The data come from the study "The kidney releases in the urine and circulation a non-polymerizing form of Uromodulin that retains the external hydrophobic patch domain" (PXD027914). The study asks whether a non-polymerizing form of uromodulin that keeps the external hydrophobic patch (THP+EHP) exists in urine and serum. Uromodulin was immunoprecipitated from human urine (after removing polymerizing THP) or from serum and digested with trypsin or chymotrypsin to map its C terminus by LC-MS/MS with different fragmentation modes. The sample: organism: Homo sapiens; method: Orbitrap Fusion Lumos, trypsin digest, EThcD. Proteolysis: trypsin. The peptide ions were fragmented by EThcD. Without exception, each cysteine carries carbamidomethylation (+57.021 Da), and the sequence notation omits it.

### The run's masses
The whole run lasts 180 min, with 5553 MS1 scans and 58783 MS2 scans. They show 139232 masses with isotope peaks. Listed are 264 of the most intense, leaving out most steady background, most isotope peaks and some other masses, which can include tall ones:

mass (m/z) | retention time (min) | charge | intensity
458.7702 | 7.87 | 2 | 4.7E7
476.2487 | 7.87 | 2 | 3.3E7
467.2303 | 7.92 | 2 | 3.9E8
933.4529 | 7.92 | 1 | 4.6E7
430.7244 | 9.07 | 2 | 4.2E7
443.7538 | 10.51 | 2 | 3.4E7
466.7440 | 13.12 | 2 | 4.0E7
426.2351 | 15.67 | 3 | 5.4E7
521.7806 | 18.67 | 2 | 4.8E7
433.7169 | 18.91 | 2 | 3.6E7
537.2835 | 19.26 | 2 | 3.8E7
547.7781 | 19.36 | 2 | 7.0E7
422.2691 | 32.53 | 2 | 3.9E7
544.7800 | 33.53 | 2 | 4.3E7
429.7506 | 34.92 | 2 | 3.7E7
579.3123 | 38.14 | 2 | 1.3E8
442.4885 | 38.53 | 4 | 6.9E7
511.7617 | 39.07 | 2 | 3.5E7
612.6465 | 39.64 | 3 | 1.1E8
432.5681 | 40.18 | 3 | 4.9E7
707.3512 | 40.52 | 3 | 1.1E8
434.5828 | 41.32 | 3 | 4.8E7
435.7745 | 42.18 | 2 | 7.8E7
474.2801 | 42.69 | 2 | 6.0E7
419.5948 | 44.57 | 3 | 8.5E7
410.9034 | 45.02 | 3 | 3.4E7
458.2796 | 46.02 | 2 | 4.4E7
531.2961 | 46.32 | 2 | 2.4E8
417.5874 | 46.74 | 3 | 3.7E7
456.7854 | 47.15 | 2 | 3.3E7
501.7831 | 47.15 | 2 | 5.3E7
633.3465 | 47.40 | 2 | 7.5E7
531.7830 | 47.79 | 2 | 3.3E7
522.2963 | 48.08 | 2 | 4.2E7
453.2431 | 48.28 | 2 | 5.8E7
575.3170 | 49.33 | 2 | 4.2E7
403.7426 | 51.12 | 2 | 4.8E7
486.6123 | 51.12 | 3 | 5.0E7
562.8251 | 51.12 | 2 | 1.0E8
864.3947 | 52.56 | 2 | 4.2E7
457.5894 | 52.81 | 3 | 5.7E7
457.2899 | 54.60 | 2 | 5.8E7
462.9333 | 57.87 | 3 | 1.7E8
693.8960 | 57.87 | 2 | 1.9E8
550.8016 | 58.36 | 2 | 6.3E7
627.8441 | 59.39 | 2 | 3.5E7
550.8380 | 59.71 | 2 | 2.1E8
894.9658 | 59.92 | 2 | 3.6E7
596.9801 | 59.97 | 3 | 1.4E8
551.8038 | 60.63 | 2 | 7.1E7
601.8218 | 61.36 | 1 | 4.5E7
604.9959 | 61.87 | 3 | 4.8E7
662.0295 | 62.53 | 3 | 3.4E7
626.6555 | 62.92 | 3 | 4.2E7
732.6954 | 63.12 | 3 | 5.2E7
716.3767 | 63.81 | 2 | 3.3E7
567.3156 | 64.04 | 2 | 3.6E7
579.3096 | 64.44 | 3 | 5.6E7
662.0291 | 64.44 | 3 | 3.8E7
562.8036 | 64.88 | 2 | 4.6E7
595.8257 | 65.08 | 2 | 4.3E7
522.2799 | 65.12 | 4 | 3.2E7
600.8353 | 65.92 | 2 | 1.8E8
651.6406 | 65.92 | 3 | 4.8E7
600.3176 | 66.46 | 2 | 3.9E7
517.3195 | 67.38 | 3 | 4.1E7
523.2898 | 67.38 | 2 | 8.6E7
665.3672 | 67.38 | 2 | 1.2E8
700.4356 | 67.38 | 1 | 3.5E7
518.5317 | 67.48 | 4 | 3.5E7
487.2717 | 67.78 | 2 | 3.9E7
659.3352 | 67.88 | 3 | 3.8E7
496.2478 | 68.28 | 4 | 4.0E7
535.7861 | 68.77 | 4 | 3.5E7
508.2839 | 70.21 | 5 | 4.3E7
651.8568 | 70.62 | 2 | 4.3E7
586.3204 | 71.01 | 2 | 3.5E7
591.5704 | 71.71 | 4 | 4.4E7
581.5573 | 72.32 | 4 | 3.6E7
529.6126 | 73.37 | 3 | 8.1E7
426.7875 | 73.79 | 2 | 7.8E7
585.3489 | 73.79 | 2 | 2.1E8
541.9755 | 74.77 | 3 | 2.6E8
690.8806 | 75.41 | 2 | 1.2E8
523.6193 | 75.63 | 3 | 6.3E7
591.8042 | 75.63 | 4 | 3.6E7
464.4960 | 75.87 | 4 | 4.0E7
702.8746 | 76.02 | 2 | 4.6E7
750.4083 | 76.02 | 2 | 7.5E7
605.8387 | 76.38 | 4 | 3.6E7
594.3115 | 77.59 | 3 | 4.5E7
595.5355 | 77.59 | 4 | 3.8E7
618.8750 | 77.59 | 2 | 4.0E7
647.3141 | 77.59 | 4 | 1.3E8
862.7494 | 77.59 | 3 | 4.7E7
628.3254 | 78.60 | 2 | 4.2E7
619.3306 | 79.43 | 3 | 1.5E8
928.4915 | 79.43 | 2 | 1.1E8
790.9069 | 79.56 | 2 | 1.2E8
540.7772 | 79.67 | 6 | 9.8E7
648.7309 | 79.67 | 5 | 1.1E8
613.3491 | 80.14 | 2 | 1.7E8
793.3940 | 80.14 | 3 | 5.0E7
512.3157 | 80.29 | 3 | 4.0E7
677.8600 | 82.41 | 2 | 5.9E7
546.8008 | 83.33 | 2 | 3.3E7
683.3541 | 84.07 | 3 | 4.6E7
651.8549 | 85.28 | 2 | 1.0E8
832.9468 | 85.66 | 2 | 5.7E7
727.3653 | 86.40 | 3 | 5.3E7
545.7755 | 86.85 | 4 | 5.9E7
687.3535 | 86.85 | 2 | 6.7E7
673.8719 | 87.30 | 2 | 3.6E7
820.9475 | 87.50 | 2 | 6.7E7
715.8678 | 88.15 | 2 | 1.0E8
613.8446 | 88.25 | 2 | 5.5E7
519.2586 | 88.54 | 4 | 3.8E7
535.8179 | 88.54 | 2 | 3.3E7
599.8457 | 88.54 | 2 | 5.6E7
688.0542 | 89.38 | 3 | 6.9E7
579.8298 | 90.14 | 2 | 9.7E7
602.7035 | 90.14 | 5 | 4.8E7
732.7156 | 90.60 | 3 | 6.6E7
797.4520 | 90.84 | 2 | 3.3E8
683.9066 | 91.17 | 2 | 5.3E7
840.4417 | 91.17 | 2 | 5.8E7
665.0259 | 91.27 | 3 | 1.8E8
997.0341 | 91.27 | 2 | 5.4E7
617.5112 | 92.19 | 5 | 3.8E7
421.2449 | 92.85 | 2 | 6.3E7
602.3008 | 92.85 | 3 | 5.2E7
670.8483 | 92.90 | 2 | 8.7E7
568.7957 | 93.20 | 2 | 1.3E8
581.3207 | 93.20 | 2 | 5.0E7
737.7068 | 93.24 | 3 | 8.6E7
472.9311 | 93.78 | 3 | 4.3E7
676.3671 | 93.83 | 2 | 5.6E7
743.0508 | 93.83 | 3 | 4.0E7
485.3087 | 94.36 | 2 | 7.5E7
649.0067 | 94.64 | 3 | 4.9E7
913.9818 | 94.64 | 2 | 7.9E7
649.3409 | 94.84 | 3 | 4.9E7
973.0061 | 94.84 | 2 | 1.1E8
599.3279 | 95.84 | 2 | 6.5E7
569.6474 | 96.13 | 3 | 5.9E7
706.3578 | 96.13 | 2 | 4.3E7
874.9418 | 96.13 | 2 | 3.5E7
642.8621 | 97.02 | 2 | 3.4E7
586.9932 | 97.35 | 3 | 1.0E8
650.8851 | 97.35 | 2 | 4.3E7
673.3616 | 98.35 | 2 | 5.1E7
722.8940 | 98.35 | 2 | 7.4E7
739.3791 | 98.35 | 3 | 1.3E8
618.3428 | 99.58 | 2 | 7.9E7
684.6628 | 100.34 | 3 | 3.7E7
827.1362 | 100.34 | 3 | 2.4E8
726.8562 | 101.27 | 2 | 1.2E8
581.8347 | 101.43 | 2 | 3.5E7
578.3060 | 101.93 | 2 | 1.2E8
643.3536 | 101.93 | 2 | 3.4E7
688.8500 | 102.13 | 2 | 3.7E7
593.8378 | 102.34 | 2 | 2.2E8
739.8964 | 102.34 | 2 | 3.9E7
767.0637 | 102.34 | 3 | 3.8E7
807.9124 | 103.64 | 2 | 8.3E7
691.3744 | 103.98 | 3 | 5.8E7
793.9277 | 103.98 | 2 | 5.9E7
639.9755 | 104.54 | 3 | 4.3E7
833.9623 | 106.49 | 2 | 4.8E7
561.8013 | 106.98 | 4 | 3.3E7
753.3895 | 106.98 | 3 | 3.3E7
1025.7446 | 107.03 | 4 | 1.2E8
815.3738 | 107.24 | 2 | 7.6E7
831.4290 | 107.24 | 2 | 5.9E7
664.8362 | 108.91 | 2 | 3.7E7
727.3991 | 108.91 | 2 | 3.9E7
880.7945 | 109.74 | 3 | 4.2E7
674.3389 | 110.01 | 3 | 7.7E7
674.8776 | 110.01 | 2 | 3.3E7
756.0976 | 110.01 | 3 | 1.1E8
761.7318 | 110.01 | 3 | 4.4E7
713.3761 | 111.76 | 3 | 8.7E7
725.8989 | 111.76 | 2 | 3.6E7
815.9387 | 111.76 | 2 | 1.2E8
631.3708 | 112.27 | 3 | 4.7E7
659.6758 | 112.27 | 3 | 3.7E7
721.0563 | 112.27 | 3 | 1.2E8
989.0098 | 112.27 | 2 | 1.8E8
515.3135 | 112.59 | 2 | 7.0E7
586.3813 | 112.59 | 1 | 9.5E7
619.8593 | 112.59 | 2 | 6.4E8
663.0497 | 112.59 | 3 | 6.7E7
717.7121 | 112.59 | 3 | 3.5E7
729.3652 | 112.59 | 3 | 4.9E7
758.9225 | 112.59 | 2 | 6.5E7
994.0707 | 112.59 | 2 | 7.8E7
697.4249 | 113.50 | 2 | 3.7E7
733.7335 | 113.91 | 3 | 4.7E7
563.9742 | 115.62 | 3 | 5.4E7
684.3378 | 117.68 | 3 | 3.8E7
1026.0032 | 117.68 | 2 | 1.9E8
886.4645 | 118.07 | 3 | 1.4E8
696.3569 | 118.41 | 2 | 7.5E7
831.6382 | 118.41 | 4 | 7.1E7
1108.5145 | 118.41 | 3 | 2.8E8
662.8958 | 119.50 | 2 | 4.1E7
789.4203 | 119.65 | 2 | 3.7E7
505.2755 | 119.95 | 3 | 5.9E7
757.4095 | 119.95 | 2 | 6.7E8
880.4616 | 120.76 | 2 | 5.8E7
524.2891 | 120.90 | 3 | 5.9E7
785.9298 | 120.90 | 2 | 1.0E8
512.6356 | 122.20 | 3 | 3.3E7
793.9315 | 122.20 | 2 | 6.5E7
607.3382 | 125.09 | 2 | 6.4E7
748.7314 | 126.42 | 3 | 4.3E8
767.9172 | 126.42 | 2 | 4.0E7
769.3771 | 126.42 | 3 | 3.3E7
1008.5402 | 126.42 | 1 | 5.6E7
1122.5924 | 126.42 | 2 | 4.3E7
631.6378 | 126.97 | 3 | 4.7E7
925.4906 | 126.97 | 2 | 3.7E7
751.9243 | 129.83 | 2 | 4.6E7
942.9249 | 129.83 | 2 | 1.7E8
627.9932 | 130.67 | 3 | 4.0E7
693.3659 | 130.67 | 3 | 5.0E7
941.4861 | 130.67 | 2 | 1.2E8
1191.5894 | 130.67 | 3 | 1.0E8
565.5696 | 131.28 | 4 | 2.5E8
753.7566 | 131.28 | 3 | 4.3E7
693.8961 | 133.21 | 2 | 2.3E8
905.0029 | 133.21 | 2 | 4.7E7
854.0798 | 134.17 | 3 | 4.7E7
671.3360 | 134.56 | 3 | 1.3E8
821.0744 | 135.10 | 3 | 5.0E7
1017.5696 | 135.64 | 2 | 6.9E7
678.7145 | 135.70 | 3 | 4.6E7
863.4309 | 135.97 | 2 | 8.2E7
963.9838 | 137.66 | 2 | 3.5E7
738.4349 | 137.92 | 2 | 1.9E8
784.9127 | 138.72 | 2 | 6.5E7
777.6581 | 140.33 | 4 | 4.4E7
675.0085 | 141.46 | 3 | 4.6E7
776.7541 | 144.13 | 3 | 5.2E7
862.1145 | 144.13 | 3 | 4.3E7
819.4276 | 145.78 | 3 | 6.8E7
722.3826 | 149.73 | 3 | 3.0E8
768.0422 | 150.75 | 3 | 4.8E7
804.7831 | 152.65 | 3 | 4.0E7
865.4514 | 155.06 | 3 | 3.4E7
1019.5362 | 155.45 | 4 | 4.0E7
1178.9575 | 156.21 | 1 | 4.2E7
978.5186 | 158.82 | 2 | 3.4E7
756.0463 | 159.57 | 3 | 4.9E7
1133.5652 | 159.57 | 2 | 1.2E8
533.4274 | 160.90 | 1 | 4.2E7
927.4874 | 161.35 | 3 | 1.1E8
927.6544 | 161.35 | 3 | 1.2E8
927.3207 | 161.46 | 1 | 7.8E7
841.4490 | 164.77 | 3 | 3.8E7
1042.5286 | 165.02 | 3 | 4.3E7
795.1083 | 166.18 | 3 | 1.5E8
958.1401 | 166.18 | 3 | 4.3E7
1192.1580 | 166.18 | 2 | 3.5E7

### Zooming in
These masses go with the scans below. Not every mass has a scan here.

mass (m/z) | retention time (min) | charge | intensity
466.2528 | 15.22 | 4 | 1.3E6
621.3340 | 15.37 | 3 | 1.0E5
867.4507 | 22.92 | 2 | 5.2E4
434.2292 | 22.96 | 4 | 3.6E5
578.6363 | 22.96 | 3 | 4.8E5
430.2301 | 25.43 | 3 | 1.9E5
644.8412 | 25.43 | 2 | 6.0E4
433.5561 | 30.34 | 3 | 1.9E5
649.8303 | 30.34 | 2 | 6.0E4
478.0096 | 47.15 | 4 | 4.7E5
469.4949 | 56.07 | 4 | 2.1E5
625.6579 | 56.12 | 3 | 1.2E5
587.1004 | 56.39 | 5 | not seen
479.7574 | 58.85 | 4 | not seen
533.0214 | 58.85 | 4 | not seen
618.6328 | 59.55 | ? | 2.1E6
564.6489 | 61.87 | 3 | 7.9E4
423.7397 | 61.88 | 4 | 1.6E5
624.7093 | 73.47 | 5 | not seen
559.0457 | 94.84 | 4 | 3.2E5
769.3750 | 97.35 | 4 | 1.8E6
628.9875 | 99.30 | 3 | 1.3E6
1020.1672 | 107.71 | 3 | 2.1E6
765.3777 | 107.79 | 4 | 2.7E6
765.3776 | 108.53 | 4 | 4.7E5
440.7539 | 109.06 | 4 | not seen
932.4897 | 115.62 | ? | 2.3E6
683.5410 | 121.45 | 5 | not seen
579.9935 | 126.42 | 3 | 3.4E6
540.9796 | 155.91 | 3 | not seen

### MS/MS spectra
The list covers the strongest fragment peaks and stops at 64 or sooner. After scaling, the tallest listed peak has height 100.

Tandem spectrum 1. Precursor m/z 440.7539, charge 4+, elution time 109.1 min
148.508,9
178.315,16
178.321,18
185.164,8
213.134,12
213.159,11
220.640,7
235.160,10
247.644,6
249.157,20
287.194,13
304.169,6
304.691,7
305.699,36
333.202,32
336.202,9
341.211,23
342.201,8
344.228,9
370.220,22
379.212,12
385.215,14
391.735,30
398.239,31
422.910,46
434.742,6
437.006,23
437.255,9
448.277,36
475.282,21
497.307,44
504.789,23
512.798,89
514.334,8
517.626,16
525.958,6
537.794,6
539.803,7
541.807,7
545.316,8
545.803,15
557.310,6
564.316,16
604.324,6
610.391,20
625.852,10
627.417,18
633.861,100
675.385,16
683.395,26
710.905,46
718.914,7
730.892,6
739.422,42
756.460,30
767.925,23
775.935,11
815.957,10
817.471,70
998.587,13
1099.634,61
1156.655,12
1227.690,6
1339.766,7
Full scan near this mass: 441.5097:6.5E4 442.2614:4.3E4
Best candidate: IAVMAALNITHDLLHK - fairly high
Peak annotations: 545.803 y9++; 815.957 c15++; 525.958 y14+++; 537.794 z9++; 557.310 b6+; 730.892 z13++

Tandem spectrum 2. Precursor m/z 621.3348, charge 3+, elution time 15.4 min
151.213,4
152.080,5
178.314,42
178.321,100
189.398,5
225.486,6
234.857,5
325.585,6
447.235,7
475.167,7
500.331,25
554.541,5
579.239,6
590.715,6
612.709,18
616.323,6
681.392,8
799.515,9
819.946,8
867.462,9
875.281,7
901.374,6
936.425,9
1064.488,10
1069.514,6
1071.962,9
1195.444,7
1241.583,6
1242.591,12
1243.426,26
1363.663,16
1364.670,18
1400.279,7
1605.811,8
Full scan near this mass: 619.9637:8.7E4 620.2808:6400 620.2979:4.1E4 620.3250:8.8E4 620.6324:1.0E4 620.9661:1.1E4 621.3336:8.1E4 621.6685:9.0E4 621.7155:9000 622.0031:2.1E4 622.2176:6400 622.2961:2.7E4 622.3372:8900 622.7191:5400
Best candidate: AHQHEASTGQLVSQLKK - low
Peak annotations: 500.331 z4+; 1364.670 c13+ isotope; 1363.663 c13+; 1242.591 b12-NH3+; 1064.488 c10+; 799.515 z7+; 936.425 c9+

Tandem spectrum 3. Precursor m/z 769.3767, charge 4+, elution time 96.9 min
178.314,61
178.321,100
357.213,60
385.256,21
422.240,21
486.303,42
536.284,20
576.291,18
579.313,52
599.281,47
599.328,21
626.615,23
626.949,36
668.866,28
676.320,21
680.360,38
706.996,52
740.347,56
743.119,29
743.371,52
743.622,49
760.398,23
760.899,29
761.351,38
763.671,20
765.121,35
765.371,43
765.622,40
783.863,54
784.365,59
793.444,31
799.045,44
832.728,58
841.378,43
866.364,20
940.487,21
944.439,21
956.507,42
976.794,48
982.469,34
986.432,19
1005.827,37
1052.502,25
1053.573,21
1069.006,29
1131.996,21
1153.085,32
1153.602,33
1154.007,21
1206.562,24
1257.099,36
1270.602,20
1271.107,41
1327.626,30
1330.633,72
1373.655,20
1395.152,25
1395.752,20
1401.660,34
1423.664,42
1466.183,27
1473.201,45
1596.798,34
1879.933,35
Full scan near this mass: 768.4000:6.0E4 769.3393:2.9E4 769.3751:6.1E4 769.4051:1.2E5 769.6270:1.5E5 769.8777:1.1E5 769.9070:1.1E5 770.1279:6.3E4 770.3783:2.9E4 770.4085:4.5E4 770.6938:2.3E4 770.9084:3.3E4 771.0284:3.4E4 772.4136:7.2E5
Best candidate: KEFNKDGM[+15.9949]DVGPQSDNVQLYITFEGVK - high
Peak annotations: 1330.633 c23++; 784.365 c14++ isotope; 832.728 b22+++; 740.347 c13++; 783.863 c14++; 706.996 b19+++; 579.313 y5+; 976.794 b26+++; 599.281 c10++; 1473.201 c26++; 799.045 b21+++; 841.378 c15++; 765.371 precursor-NH3++++ isotope; 1423.664 c25++; 956.507 y8+; 1271.107 z23++ isotope; 765.622 precursor-NH3++++ 2nd isotope; 680.360 y6+; 761.351 b20+++; 626.949 b17+++ isotope; 1257.099 c22++; 1879.933 z17+H+; 765.121 precursor-NH3++++; 1596.798 z14+; 982.469 c26+++; 793.444 y7+; 1327.626 z24++; 1395.152 c24++; 626.615 b17+++; 940.487 z8+; 676.320 c12++; 1053.573 z9+; 599.328 y10++; 422.240 c3+; 1395.752 z12+H+; 536.284 c4+; 1270.602 z23++

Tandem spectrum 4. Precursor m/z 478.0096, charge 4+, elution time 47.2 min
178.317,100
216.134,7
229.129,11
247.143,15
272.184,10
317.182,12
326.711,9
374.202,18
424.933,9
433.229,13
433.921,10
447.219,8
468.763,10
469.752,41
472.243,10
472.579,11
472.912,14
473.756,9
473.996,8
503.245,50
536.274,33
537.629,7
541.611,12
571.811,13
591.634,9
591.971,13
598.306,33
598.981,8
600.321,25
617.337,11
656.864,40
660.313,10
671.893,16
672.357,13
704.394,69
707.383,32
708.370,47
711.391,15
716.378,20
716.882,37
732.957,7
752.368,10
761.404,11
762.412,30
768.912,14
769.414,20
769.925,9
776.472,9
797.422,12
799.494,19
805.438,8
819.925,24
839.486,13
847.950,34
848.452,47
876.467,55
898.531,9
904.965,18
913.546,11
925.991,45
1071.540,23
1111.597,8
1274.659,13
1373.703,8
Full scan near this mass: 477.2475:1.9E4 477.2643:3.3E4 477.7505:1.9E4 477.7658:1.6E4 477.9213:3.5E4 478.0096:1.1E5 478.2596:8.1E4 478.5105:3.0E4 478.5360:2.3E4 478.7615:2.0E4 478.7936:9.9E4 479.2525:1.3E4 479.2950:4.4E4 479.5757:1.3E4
Best candidate: TPTGERPSIDKINPDLR - medium / TPTGERPSIDKLNPDLR - very low
Mass alone cannot separate the I and L versions.
Peak annotations under the best match: 704.394 z12++; 876.467 c16++; 503.245 c5+; 848.452 z15++ isotope; 656.864 c12++; 847.950 z15++; 598.306 z5+; 536.274 c10++; 762.412 c14++; 600.321 c11++; 819.925 c15++; 1071.540 c10+; 769.414 z13++ isotope; 374.202 c4+; 711.391 z6+; 768.912 z13++; 839.486 z7+; 797.422 z14++; 317.182 c3+; 272.184 z2+; 473.756 precursor-NH3++++; 805.438 y14++; 216.134 c2+

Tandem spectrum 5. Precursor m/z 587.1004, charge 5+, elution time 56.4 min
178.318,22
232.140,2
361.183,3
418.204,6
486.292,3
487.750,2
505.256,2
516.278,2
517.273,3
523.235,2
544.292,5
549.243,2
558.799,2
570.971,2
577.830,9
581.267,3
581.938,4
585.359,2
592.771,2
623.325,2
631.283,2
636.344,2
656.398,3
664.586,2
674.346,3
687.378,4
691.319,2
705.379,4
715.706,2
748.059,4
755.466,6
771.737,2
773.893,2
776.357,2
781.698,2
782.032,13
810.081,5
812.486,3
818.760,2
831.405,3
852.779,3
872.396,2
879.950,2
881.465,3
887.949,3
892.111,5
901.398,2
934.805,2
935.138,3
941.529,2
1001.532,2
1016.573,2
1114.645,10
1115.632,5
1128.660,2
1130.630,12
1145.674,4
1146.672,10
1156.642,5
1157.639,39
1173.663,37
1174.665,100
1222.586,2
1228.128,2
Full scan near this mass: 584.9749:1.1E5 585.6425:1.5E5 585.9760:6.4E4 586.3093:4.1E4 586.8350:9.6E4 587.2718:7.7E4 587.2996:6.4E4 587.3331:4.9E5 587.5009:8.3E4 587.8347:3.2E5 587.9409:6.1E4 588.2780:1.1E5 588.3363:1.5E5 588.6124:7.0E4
Best candidate: no peptide assigned

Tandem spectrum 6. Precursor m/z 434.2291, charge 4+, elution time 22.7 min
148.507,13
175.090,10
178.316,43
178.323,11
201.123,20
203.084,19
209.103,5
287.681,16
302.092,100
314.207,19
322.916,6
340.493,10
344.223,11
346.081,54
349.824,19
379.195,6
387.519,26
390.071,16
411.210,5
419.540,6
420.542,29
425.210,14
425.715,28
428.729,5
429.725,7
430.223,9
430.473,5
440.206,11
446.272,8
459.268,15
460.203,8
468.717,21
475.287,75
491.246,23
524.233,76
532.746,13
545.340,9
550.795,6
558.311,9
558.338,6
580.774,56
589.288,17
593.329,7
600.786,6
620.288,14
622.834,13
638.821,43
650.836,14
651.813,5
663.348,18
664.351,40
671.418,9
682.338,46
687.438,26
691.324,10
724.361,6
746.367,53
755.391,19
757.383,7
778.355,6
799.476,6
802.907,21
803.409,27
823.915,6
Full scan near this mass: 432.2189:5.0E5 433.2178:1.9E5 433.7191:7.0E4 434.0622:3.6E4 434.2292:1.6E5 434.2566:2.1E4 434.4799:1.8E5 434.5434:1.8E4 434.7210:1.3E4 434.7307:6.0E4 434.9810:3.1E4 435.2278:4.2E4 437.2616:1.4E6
Best candidate: AHQHEASTGQLVSQLK - high
Peak annotations: 524.233 b10++; 475.287 y4+; 580.774 b11++; 746.367 c14++; 682.338 c13++; 638.821 c12++; 420.542 b12+++; 803.409 c15++ isotope; 387.519 b11+++; 687.438 y6+; 491.246 c4+; 802.907 c15++; 468.717 c9++; 755.391 z14++; 349.824 b10+++; 589.288 c11++; 287.681 y5++; 459.268 z4+; 620.288 c5+; 532.746 c10++; 622.834 z12++; 344.223 y6++; 440.206 c8++; 691.324 c6+; 671.418 z6+; 558.311 z11++; 460.203 b9++; 429.725 precursor-H2O++++; 778.355 c7+; 823.915 z15++; 558.338 z5+; 799.476 z7+; 209.103 b2+

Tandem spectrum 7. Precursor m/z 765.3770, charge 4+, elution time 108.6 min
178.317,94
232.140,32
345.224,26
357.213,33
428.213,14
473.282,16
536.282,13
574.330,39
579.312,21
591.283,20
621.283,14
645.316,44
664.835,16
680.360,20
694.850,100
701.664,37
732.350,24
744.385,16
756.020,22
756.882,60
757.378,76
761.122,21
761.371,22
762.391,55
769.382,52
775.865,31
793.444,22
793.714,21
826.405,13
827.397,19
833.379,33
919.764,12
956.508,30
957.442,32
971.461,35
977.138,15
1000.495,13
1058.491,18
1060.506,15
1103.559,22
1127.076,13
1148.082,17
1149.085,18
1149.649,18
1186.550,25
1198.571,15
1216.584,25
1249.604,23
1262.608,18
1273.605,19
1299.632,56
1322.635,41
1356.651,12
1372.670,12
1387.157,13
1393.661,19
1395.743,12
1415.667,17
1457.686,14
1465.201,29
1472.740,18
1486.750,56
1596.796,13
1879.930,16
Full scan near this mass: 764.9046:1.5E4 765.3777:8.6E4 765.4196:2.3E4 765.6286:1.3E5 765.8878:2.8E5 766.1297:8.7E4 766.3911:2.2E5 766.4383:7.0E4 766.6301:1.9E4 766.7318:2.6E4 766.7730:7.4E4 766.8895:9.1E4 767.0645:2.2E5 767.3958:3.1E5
Relative to scan 3, the neutral mass is about 16.00 Da lighter. Recurring here: scan 3's c4+, y5+, y6+, y7+, y8+ and z14+. Moved by the same mass, divided by the ion's charge: that scan's b17+++ to 621.283, b19+++ to 701.664, b20+++ to 756.020, b21+++ to 793.714, b22+++ to 827.397.
Best candidate: KEFNKDGMDVGPQSDNVQLYITFEGVK - high
Peak annotations: 1322.635 c23++; 701.664 b19+++; 971.461 b26+++; 833.379 c15++; 775.865 c14++; 956.508 y8+; 1465.201 c26++; 732.350 c13++; 793.444 y7+; 761.371 precursor-NH3++++ isotope; 756.020 b20+++; 761.122 precursor-NH3++++; 579.312 y5+; 793.714 b21+++; 591.283 c10++; 680.360 y6+; 827.397 b22+++; 1262.608 z23++; 1415.667 c25++; 1879.930 z17+H+; 1060.506 c19++; 1198.571 c21++; 977.138 c26+++; 621.283 b17+++; 1457.686 z26++; 1387.157 c24++; 536.282 c4+; 1596.796 z14+; 1395.743 z12+H+

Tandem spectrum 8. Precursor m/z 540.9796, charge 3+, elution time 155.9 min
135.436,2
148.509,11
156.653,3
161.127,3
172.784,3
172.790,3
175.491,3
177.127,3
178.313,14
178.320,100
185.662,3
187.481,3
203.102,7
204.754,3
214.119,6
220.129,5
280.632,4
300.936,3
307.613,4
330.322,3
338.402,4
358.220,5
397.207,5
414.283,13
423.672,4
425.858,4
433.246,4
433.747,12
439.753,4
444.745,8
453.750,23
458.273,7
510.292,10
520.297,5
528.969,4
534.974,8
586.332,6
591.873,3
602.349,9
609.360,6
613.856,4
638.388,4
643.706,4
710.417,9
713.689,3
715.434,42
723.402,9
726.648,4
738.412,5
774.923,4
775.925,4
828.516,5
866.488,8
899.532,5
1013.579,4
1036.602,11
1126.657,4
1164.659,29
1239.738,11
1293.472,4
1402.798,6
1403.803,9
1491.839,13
Best candidate: TTYILNSILQDVIK - high
Peak annotations: 715.434 y6+; 1164.659 c10+; 1491.839 c13+; 1036.602 c9+; 1239.738 z11+; 723.402 c6+; 602.349 y5+; 1403.803 z12+H+; 534.974 precursor-H2O+++; 203.102 b2+; 458.273 z4+; 1402.798 z12+; 586.332 z5+; 609.360 c5+; 220.129 c2+; 899.532 z8+; 358.220 y6++; 828.516 y7+; 1126.657 z10+; 1013.579 z9+

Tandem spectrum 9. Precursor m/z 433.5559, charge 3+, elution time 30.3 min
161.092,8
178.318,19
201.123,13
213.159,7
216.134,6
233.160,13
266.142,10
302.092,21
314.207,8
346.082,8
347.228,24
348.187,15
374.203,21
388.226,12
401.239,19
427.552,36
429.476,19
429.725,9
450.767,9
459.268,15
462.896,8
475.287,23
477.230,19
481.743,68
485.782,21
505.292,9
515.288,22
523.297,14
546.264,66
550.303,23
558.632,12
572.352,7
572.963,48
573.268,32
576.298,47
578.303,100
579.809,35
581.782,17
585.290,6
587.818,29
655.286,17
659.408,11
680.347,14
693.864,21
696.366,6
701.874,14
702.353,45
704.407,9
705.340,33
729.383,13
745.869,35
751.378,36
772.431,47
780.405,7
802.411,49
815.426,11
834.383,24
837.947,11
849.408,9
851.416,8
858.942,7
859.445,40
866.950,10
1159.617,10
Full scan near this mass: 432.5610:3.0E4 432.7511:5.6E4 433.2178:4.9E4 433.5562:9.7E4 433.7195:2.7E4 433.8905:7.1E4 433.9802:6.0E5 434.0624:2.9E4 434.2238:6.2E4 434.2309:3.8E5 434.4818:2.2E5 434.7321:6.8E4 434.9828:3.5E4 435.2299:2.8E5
Best candidate: ECGLHAGNIISK - fairly high
Peak annotations: 576.298 y11-H2O++; 427.552 precursor-H2O+++; 347.228 y3+; 505.292 y10++; 585.290 c11++; 216.134 y2-H2O+

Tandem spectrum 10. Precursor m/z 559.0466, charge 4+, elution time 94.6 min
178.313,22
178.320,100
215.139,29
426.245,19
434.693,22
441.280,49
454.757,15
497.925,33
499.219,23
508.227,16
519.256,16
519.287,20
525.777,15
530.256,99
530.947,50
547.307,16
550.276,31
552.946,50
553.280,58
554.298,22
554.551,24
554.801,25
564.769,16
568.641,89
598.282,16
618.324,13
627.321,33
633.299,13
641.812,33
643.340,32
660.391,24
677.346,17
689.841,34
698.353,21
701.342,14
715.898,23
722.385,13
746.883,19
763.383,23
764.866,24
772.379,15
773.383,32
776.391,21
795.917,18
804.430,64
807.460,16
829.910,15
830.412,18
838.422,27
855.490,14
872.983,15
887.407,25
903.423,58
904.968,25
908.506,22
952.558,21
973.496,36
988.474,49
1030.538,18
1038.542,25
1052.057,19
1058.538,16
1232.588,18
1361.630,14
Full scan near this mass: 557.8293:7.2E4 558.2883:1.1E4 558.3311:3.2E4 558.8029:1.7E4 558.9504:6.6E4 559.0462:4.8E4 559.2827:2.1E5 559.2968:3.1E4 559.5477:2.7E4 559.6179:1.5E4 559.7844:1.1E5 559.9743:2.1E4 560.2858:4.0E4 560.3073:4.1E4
Best candidate: TGLHHAEGVYEALIVLPEER - high
Peak annotations: 530.256 y4+; 568.641 b16+++; 804.430 c15++; 530.947 b15+++; 973.496 z17++; 689.841 b13++; 497.925 b14+++; 627.321 z5+; 641.812 c12++; 643.340 y5+; 904.968 z16++; 1038.542 c19++; 715.898 y12++; 763.383 c7+; 698.353 c13++; 952.558 z8+; 426.245 c4+; 795.917 b15++; 855.490 y7+; 633.299 b12++

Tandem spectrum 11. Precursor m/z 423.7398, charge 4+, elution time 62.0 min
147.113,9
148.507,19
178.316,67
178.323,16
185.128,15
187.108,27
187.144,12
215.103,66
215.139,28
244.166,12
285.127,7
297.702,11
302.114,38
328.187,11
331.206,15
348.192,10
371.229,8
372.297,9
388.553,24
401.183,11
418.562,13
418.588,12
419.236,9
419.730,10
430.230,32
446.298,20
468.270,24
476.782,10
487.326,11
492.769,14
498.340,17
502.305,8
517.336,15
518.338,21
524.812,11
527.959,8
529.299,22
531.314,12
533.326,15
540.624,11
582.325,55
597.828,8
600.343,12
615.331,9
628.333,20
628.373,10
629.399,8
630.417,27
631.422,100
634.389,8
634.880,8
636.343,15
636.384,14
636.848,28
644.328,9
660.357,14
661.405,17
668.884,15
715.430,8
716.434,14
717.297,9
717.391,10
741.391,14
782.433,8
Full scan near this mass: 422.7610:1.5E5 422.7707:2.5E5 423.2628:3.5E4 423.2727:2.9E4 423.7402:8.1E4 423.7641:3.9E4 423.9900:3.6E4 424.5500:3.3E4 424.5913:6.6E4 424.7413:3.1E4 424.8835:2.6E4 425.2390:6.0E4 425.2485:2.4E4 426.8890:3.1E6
Best candidate: KLLDHSLQIDVGEPK - high
Peak annotations: 582.325 b10++; 430.230 y4+; 187.108 y3++; 468.270 b8++; 388.553 b10+++; 529.299 y5+; 668.884 c12++; 533.326 c9++; 741.391 z7+; 244.166 y2+; 524.812 b9++; 328.187 int IDV; 487.326 c4+; 476.782 c8++; 644.328 y6+; 372.297 c3+; 147.113 y1+; 419.236 precursor-H2O++++

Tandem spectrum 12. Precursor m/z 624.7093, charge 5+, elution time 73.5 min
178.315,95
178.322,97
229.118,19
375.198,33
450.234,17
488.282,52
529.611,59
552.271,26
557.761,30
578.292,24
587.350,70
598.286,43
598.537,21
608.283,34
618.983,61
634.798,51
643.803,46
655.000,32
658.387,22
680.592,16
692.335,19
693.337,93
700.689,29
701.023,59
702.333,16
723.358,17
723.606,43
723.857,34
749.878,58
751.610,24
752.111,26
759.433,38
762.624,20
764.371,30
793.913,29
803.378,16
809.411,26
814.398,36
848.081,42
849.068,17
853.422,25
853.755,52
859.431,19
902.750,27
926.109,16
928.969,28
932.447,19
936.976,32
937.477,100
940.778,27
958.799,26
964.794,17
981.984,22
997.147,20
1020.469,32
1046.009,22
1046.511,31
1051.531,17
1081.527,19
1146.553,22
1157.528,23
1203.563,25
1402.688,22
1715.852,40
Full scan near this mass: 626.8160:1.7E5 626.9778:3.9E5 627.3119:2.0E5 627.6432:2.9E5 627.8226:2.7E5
Best candidate: no confident match

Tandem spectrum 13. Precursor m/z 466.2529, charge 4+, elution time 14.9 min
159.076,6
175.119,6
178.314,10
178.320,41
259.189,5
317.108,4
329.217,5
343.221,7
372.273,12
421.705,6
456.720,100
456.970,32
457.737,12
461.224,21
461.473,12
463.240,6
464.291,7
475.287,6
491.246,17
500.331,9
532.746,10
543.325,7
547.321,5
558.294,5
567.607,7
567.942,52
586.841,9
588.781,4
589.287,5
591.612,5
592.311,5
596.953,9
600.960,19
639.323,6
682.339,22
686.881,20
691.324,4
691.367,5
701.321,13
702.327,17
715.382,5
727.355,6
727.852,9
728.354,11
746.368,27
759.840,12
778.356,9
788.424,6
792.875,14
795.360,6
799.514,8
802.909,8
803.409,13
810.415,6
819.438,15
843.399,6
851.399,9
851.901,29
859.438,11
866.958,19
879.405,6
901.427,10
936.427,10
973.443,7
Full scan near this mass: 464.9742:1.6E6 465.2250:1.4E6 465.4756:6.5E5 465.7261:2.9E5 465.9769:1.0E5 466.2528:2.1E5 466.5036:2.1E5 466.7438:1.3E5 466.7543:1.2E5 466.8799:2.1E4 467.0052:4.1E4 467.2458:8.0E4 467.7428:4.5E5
Against scan 6, the neutral mass is about 128.10 Da heavier. The peaks in common include that scan's c4+, c6+, c7+, c10++, c11++, c13++, c14++ and c15++. Moved by the same mass, divided by the ion's charge: scan 6's z6+ to 799.514 (z7+ here), z12++ to 686.881 (z13++ here), z14++ to 819.438 (z15++ here).
Best candidate: AHQHEASTGQLVSQLKK - high
Peak annotations: 746.368 c14++; 682.339 c13++; 686.881 z13++; 866.958 c16++; 491.246 c4+; 819.438 z15++; 803.409 c15++ isotope; 372.273 z3+; 532.746 c10++; 936.427 c9+; 586.841 z11++; 500.331 z4+; 778.356 c7+; 802.909 c15++; 799.514 z7+; 543.325 z10++; 464.291 z8++; 879.405 c8+; 589.287 c11++; 259.189 z2+; 592.311 z16+++; 691.324 c6+

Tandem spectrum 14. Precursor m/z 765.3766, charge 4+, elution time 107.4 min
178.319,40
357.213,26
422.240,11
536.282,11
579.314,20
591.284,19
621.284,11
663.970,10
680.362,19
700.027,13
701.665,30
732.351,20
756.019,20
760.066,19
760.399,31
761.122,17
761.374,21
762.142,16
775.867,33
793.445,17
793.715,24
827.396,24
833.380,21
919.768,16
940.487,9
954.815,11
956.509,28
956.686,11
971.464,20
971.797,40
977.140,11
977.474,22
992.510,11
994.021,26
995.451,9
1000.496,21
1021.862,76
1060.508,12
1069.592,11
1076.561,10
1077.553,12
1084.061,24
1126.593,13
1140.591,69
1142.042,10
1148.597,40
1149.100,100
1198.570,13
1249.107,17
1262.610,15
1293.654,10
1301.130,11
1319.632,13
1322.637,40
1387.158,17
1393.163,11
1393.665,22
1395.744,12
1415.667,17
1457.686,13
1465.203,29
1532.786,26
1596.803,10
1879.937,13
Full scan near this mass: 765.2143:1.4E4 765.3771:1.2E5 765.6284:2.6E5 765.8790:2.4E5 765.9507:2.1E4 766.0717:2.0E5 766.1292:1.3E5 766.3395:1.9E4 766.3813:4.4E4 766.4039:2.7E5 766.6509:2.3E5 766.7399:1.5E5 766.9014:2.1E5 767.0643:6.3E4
The same precursor as scan 7. Recurring here: that scan's c26+++, y5+, y6+, y7+, y8+, z14+, z23++ and z26++.
Best candidate: KEFNKDGMDVGPQSDNVQLYITFEGVK - high
Peak annotations: 971.797 b26+++ isotope; 1322.637 c23++; 775.867 c14++; 701.665 b19+++; 1465.203 c26++; 956.509 y8+; 793.715 b21+++; 827.396 b22+++; 1393.665 z25++ isotope; 977.474 y26+++; 833.380 c15++; 761.374 precursor-NH3++++ isotope; 971.464 b26+++; 579.314 y5+; 756.019 b20+++; 732.351 c13++; 680.362 y6+; 591.284 c10++; 761.122 precursor-NH3++++; 1387.158 c24++; 1249.107 c22++; 793.445 y7+; 1415.667 c25++; 1262.610 z23++; 1879.937 z17+H+; 1457.686 z26++; 1198.570 c21++; 1319.632 z24++; 1395.744 z12+H+; 1060.508 c19++; 536.282 c4+; 621.284 b17+++; 1069.592 y9+; 422.240 c3+; 1393.163 z25++; 977.140 c26+++; 1596.803 z14+; 1142.042 c20++; 663.970 b18+++; 995.451 b18++; 940.487 z8+

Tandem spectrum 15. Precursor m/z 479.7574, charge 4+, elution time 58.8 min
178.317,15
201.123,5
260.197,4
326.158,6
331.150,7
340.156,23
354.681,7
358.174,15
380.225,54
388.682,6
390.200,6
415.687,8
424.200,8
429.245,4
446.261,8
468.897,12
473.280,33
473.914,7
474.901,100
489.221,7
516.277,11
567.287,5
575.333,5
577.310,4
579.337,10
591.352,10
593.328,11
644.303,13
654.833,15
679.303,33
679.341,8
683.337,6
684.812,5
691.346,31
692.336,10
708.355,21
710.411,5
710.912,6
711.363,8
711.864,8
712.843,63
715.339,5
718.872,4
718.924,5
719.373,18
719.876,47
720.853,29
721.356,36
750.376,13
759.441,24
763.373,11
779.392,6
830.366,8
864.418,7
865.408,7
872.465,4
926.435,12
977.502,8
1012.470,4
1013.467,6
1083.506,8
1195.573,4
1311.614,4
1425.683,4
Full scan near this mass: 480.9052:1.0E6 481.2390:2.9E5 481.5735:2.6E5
Best candidate: KNECQVTLFPRPADLK - low / KNECQVTLFPRPADIK - very low
Mass alone cannot separate the I and L versions.
Peak annotations under the best match: 579.337 y10++; 446.261 y4+; 388.682 c6++; 260.197 y2+

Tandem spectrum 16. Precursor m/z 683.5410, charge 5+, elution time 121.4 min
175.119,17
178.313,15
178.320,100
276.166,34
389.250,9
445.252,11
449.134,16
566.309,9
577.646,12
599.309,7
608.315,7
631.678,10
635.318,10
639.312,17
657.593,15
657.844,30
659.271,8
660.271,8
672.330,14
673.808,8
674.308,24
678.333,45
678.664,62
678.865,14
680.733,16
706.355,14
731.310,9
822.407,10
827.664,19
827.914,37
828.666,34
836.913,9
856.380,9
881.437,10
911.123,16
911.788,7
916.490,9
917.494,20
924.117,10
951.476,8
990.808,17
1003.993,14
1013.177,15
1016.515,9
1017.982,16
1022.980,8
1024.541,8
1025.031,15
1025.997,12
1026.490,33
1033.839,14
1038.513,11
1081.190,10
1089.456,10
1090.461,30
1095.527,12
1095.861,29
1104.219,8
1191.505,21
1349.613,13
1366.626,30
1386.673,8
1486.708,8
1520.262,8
Best candidate: none found

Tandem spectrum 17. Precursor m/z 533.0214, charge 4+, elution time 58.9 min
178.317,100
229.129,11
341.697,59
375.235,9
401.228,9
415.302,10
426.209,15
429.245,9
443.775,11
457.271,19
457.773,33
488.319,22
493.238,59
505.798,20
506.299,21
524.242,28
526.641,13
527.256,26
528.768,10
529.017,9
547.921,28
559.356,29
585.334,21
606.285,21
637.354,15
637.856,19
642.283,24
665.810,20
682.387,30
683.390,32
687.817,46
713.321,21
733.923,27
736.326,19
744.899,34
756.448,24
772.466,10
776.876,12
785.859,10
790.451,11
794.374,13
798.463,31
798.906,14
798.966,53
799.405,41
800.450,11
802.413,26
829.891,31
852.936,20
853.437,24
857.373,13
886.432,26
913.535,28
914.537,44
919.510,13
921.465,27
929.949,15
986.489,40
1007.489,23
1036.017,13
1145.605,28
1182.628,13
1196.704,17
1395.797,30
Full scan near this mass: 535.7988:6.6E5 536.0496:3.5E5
Best candidate: VDGHTDASGKEPYNVALSLR - high
Peak annotations: 493.238 c10++; 687.817 c13++; 986.489 c19++; 744.899 z14++; 829.891 c16++; 559.356 y5+; 1145.605 z10+; 524.242 b15+++; 547.921 b16+++; 921.465 z17++; 527.256 c5+; 886.432 c17++; 802.413 z15++; 642.283 c6+; 853.437 z16++ isotope; 756.448 z7+; 1007.489 z19++; 488.319 y4+; 713.321 c7+; 606.285 c12++; 852.936 z16++; 736.326 b14++; 637.856 z11++ isotope; 426.209 c4+; 637.354 z11++; 929.949 c18++; 794.374 c15++; 919.510 z8+; 857.373 c9+; 785.859 b15++; 528.768 precursor-NH3++++; 772.466 y7+; 375.235 y3+; 529.017 precursor-NH3++++ isotope

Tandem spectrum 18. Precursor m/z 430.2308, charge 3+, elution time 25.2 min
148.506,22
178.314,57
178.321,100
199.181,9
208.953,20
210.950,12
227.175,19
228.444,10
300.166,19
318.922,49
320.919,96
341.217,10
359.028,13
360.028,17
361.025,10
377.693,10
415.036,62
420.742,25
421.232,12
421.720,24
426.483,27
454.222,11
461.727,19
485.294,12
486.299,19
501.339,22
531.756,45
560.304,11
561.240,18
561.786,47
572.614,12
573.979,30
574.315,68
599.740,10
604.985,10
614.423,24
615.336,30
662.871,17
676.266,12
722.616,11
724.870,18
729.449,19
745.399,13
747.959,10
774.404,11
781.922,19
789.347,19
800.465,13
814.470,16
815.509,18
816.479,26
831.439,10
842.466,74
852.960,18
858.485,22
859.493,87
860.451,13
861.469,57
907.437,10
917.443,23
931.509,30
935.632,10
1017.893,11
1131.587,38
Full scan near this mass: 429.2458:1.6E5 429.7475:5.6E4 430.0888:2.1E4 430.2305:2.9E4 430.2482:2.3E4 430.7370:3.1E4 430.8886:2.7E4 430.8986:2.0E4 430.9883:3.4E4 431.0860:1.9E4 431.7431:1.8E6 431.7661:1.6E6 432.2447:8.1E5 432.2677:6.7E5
Best candidate: IIEKLDSDEAR - high
Peak annotations: 531.756 y9++; 1131.587 c10+; 931.509 c8+; 816.479 c7+; 614.423 c5+; 917.443 z8+; 501.339 c4+; 227.175 b2+; 729.449 c6+; 789.347 z7+; 561.240 z5+; 676.266 z6+; 199.181 a2+

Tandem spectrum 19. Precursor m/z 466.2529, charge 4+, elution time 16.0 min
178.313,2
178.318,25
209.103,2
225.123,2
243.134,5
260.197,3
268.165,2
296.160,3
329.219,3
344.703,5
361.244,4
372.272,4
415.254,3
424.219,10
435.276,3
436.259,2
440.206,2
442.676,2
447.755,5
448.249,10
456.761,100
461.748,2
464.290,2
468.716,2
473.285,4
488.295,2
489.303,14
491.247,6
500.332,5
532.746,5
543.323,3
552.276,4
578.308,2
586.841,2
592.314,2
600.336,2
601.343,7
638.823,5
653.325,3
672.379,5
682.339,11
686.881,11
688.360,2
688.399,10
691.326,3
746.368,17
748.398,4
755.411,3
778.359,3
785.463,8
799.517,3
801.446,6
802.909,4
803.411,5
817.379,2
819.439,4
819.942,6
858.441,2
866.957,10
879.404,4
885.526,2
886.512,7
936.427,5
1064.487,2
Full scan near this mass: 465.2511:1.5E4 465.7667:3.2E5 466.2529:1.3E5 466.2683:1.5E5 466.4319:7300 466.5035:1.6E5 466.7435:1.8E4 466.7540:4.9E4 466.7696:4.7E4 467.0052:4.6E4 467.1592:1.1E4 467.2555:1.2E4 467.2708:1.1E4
The same precursor as scan 13. Recurring here: scan 13's z4+, z7+, z8++, z10++, z11++, z13++, z15++ and z16+++.
Best candidate: AHQHEASTGQLVSQLKK - high
Peak annotations: 746.368 c14++; 682.339 c13++; 686.881 z13++; 866.957 c16++; 491.247 c4+; 819.942 z15++ isotope; 532.746 c10++; 638.823 c12++; 500.332 z4+; 803.411 c15++ isotope; 936.427 c9+; 819.439 z15++; 802.909 c15++; 372.272 z3+; 879.404 c8+; 543.323 z10++; 260.197 z2+H+; 799.517 z7+; 778.359 c7+; 755.411 z14++; 691.326 c6+; 592.314 z16+++; 858.441 b16++; 578.308 c16+++; 586.841 z11++; 225.123 c2-H+; 209.103 b2+; 440.206 c8++; 464.290 z8++; 468.716 c9++; 1064.487 c10+; 461.748 precursor-H2O++++

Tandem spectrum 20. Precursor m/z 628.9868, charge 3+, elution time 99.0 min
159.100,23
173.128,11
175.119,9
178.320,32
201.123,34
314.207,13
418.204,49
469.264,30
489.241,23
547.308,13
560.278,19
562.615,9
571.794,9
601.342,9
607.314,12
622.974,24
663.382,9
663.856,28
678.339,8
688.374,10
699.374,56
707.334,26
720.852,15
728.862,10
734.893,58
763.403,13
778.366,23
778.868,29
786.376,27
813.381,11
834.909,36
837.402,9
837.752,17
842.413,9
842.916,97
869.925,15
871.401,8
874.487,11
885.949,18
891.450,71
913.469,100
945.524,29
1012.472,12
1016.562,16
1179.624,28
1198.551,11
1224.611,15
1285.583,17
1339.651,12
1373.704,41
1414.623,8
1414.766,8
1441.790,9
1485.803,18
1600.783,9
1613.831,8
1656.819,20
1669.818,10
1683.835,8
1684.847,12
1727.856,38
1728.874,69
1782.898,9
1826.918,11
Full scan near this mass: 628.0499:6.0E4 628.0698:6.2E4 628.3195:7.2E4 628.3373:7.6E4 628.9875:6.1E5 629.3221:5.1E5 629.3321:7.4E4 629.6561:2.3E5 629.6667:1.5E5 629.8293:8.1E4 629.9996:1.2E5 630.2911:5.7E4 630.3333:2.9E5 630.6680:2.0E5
Best candidate: SLLDTDVLAAYHGDPAAR - medium / SILDTDVLAAYHGDPAAR - very low
Mass alone cannot separate the I and L versions.
Peak annotations under the best match: 842.916 y16++; 891.450 z17++; 1373.704 c13+; 1727.856 c17+; 834.909 z16++; 201.123 b2+; 945.524 c9+; 778.868 z15++ isotope; 1179.624 c11+; 786.376 y15++; 707.334 z7+; 159.100 z1+; 778.366 z15++; 1656.819 c16+; 1016.562 c10+; 720.852 z14++; 547.308 c5+; 314.207 b3+; 1012.472 z10+; 1339.651 z13+; 173.128 a2+; 874.487 c8+; 728.862 y14++; 1669.818 z16+H+; 175.119 y1+; 1782.898 z17+H+; 678.339 y13++; 871.401 z8+H+

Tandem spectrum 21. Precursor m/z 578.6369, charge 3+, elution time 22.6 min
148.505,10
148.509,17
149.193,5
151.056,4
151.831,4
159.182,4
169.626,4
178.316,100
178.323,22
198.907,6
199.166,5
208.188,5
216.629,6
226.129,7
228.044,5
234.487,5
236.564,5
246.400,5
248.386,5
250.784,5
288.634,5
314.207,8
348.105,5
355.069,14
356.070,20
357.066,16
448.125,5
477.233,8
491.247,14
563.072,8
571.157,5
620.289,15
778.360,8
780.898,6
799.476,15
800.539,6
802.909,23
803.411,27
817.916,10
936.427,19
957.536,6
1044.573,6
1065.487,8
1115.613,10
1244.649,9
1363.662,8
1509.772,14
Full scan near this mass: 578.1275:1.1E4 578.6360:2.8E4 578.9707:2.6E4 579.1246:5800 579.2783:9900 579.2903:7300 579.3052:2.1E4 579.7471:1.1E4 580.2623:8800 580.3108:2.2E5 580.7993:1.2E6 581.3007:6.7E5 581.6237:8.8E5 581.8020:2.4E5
Same neutral mass as scan 6, at another charge and at about the same time. Recurring here: that scan's c4+, c5+, c7+, c15++ and z7+.
Best candidate: AHQHEASTGQLVSQLK - high
Peak annotations: 803.411 c15++ isotope; 802.909 c15++; 936.427 c9+; 799.476 z7+; 620.289 c5+; 1509.772 z14+; 491.247 c4+; 1115.613 z11+; 1244.649 z12+; 1363.662 c13+; 778.360 c7+; 226.129 c2+; 957.536 z9+; 1044.573 z10+

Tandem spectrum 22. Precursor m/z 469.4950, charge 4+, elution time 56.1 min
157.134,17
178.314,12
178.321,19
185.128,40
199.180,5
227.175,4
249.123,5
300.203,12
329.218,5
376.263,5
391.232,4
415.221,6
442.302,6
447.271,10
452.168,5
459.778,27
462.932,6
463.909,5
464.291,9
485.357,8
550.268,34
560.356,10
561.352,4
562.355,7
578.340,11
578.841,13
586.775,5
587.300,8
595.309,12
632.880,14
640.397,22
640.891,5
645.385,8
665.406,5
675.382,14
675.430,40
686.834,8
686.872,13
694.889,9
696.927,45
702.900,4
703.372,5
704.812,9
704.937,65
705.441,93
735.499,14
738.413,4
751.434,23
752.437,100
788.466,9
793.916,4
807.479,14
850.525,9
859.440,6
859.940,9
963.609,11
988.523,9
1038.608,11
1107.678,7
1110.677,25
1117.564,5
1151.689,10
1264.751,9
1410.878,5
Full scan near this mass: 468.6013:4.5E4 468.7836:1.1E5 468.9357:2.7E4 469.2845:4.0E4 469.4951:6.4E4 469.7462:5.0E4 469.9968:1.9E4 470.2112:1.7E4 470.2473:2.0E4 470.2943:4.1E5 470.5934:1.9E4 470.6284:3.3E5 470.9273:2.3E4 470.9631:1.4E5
Best candidate: IIIGCEREEVRDVMR - fairly high
Peak annotations: 550.268 y13+++; 686.872 c11++; 595.309 y9++; 859.940 c14++ isotope; 988.523 c8+; 587.300 z9++; 859.440 c14++; 199.180 a2+; 1117.564 c9+; 227.175 b2+; 793.916 c13++

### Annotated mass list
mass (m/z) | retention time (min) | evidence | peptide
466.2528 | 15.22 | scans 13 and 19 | AHQHEASTGQLVSQLKK
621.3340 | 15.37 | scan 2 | AHQHEASTGQLVSQLKK (uncertain)
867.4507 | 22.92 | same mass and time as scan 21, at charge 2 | AHQHEASTGQLVSQLK
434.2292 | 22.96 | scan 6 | AHQHEASTGQLVSQLK
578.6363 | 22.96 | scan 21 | AHQHEASTGQLVSQLK
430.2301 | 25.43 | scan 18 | IIEKLDSDEAR
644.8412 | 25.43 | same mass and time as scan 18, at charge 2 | IIEKLDSDEAR
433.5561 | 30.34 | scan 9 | ECGLHAGNIISK
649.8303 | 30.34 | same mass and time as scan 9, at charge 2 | ECGLHAGNIISK
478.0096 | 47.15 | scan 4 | TPTGERPSIDKINPDLR (I or L uncertain)
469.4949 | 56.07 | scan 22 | IIIGCEREEVRDVMR
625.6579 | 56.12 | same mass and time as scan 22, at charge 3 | IIIGCEREEVRDVMR
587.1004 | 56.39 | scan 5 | not assigned
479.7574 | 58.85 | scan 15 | KNECQVTLFPRPADLK (uncertain)
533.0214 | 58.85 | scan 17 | VDGHTDASGKEPYNVALSLR
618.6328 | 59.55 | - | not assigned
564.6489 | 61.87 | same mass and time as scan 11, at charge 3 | KLLDHSLQIDVGEPK
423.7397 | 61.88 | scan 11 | KLLDHSLQIDVGEPK
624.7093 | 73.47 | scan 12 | not assigned
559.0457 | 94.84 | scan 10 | TGLHHAEGVYEALIVLPEER
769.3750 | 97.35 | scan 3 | KEFNKDGM[+15.9949]DVGPQSDNVQLYITFEGVK
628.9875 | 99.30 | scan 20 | SLLDTDVLAAYHGDPAAR (I or L uncertain)
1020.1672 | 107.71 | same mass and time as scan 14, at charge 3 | KEFNKDGMDVGPQSDNVQLYITFEGVK
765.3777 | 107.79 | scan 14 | KEFNKDGMDVGPQSDNVQLYITFEGVK
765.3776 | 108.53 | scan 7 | KEFNKDGMDVGPQSDNVQLYITFEGVK
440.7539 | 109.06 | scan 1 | IAVMAALNITHDLLHK
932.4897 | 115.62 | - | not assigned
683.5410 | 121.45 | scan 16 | not assigned
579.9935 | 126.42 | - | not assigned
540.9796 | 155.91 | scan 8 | TTYILNSILQDVIK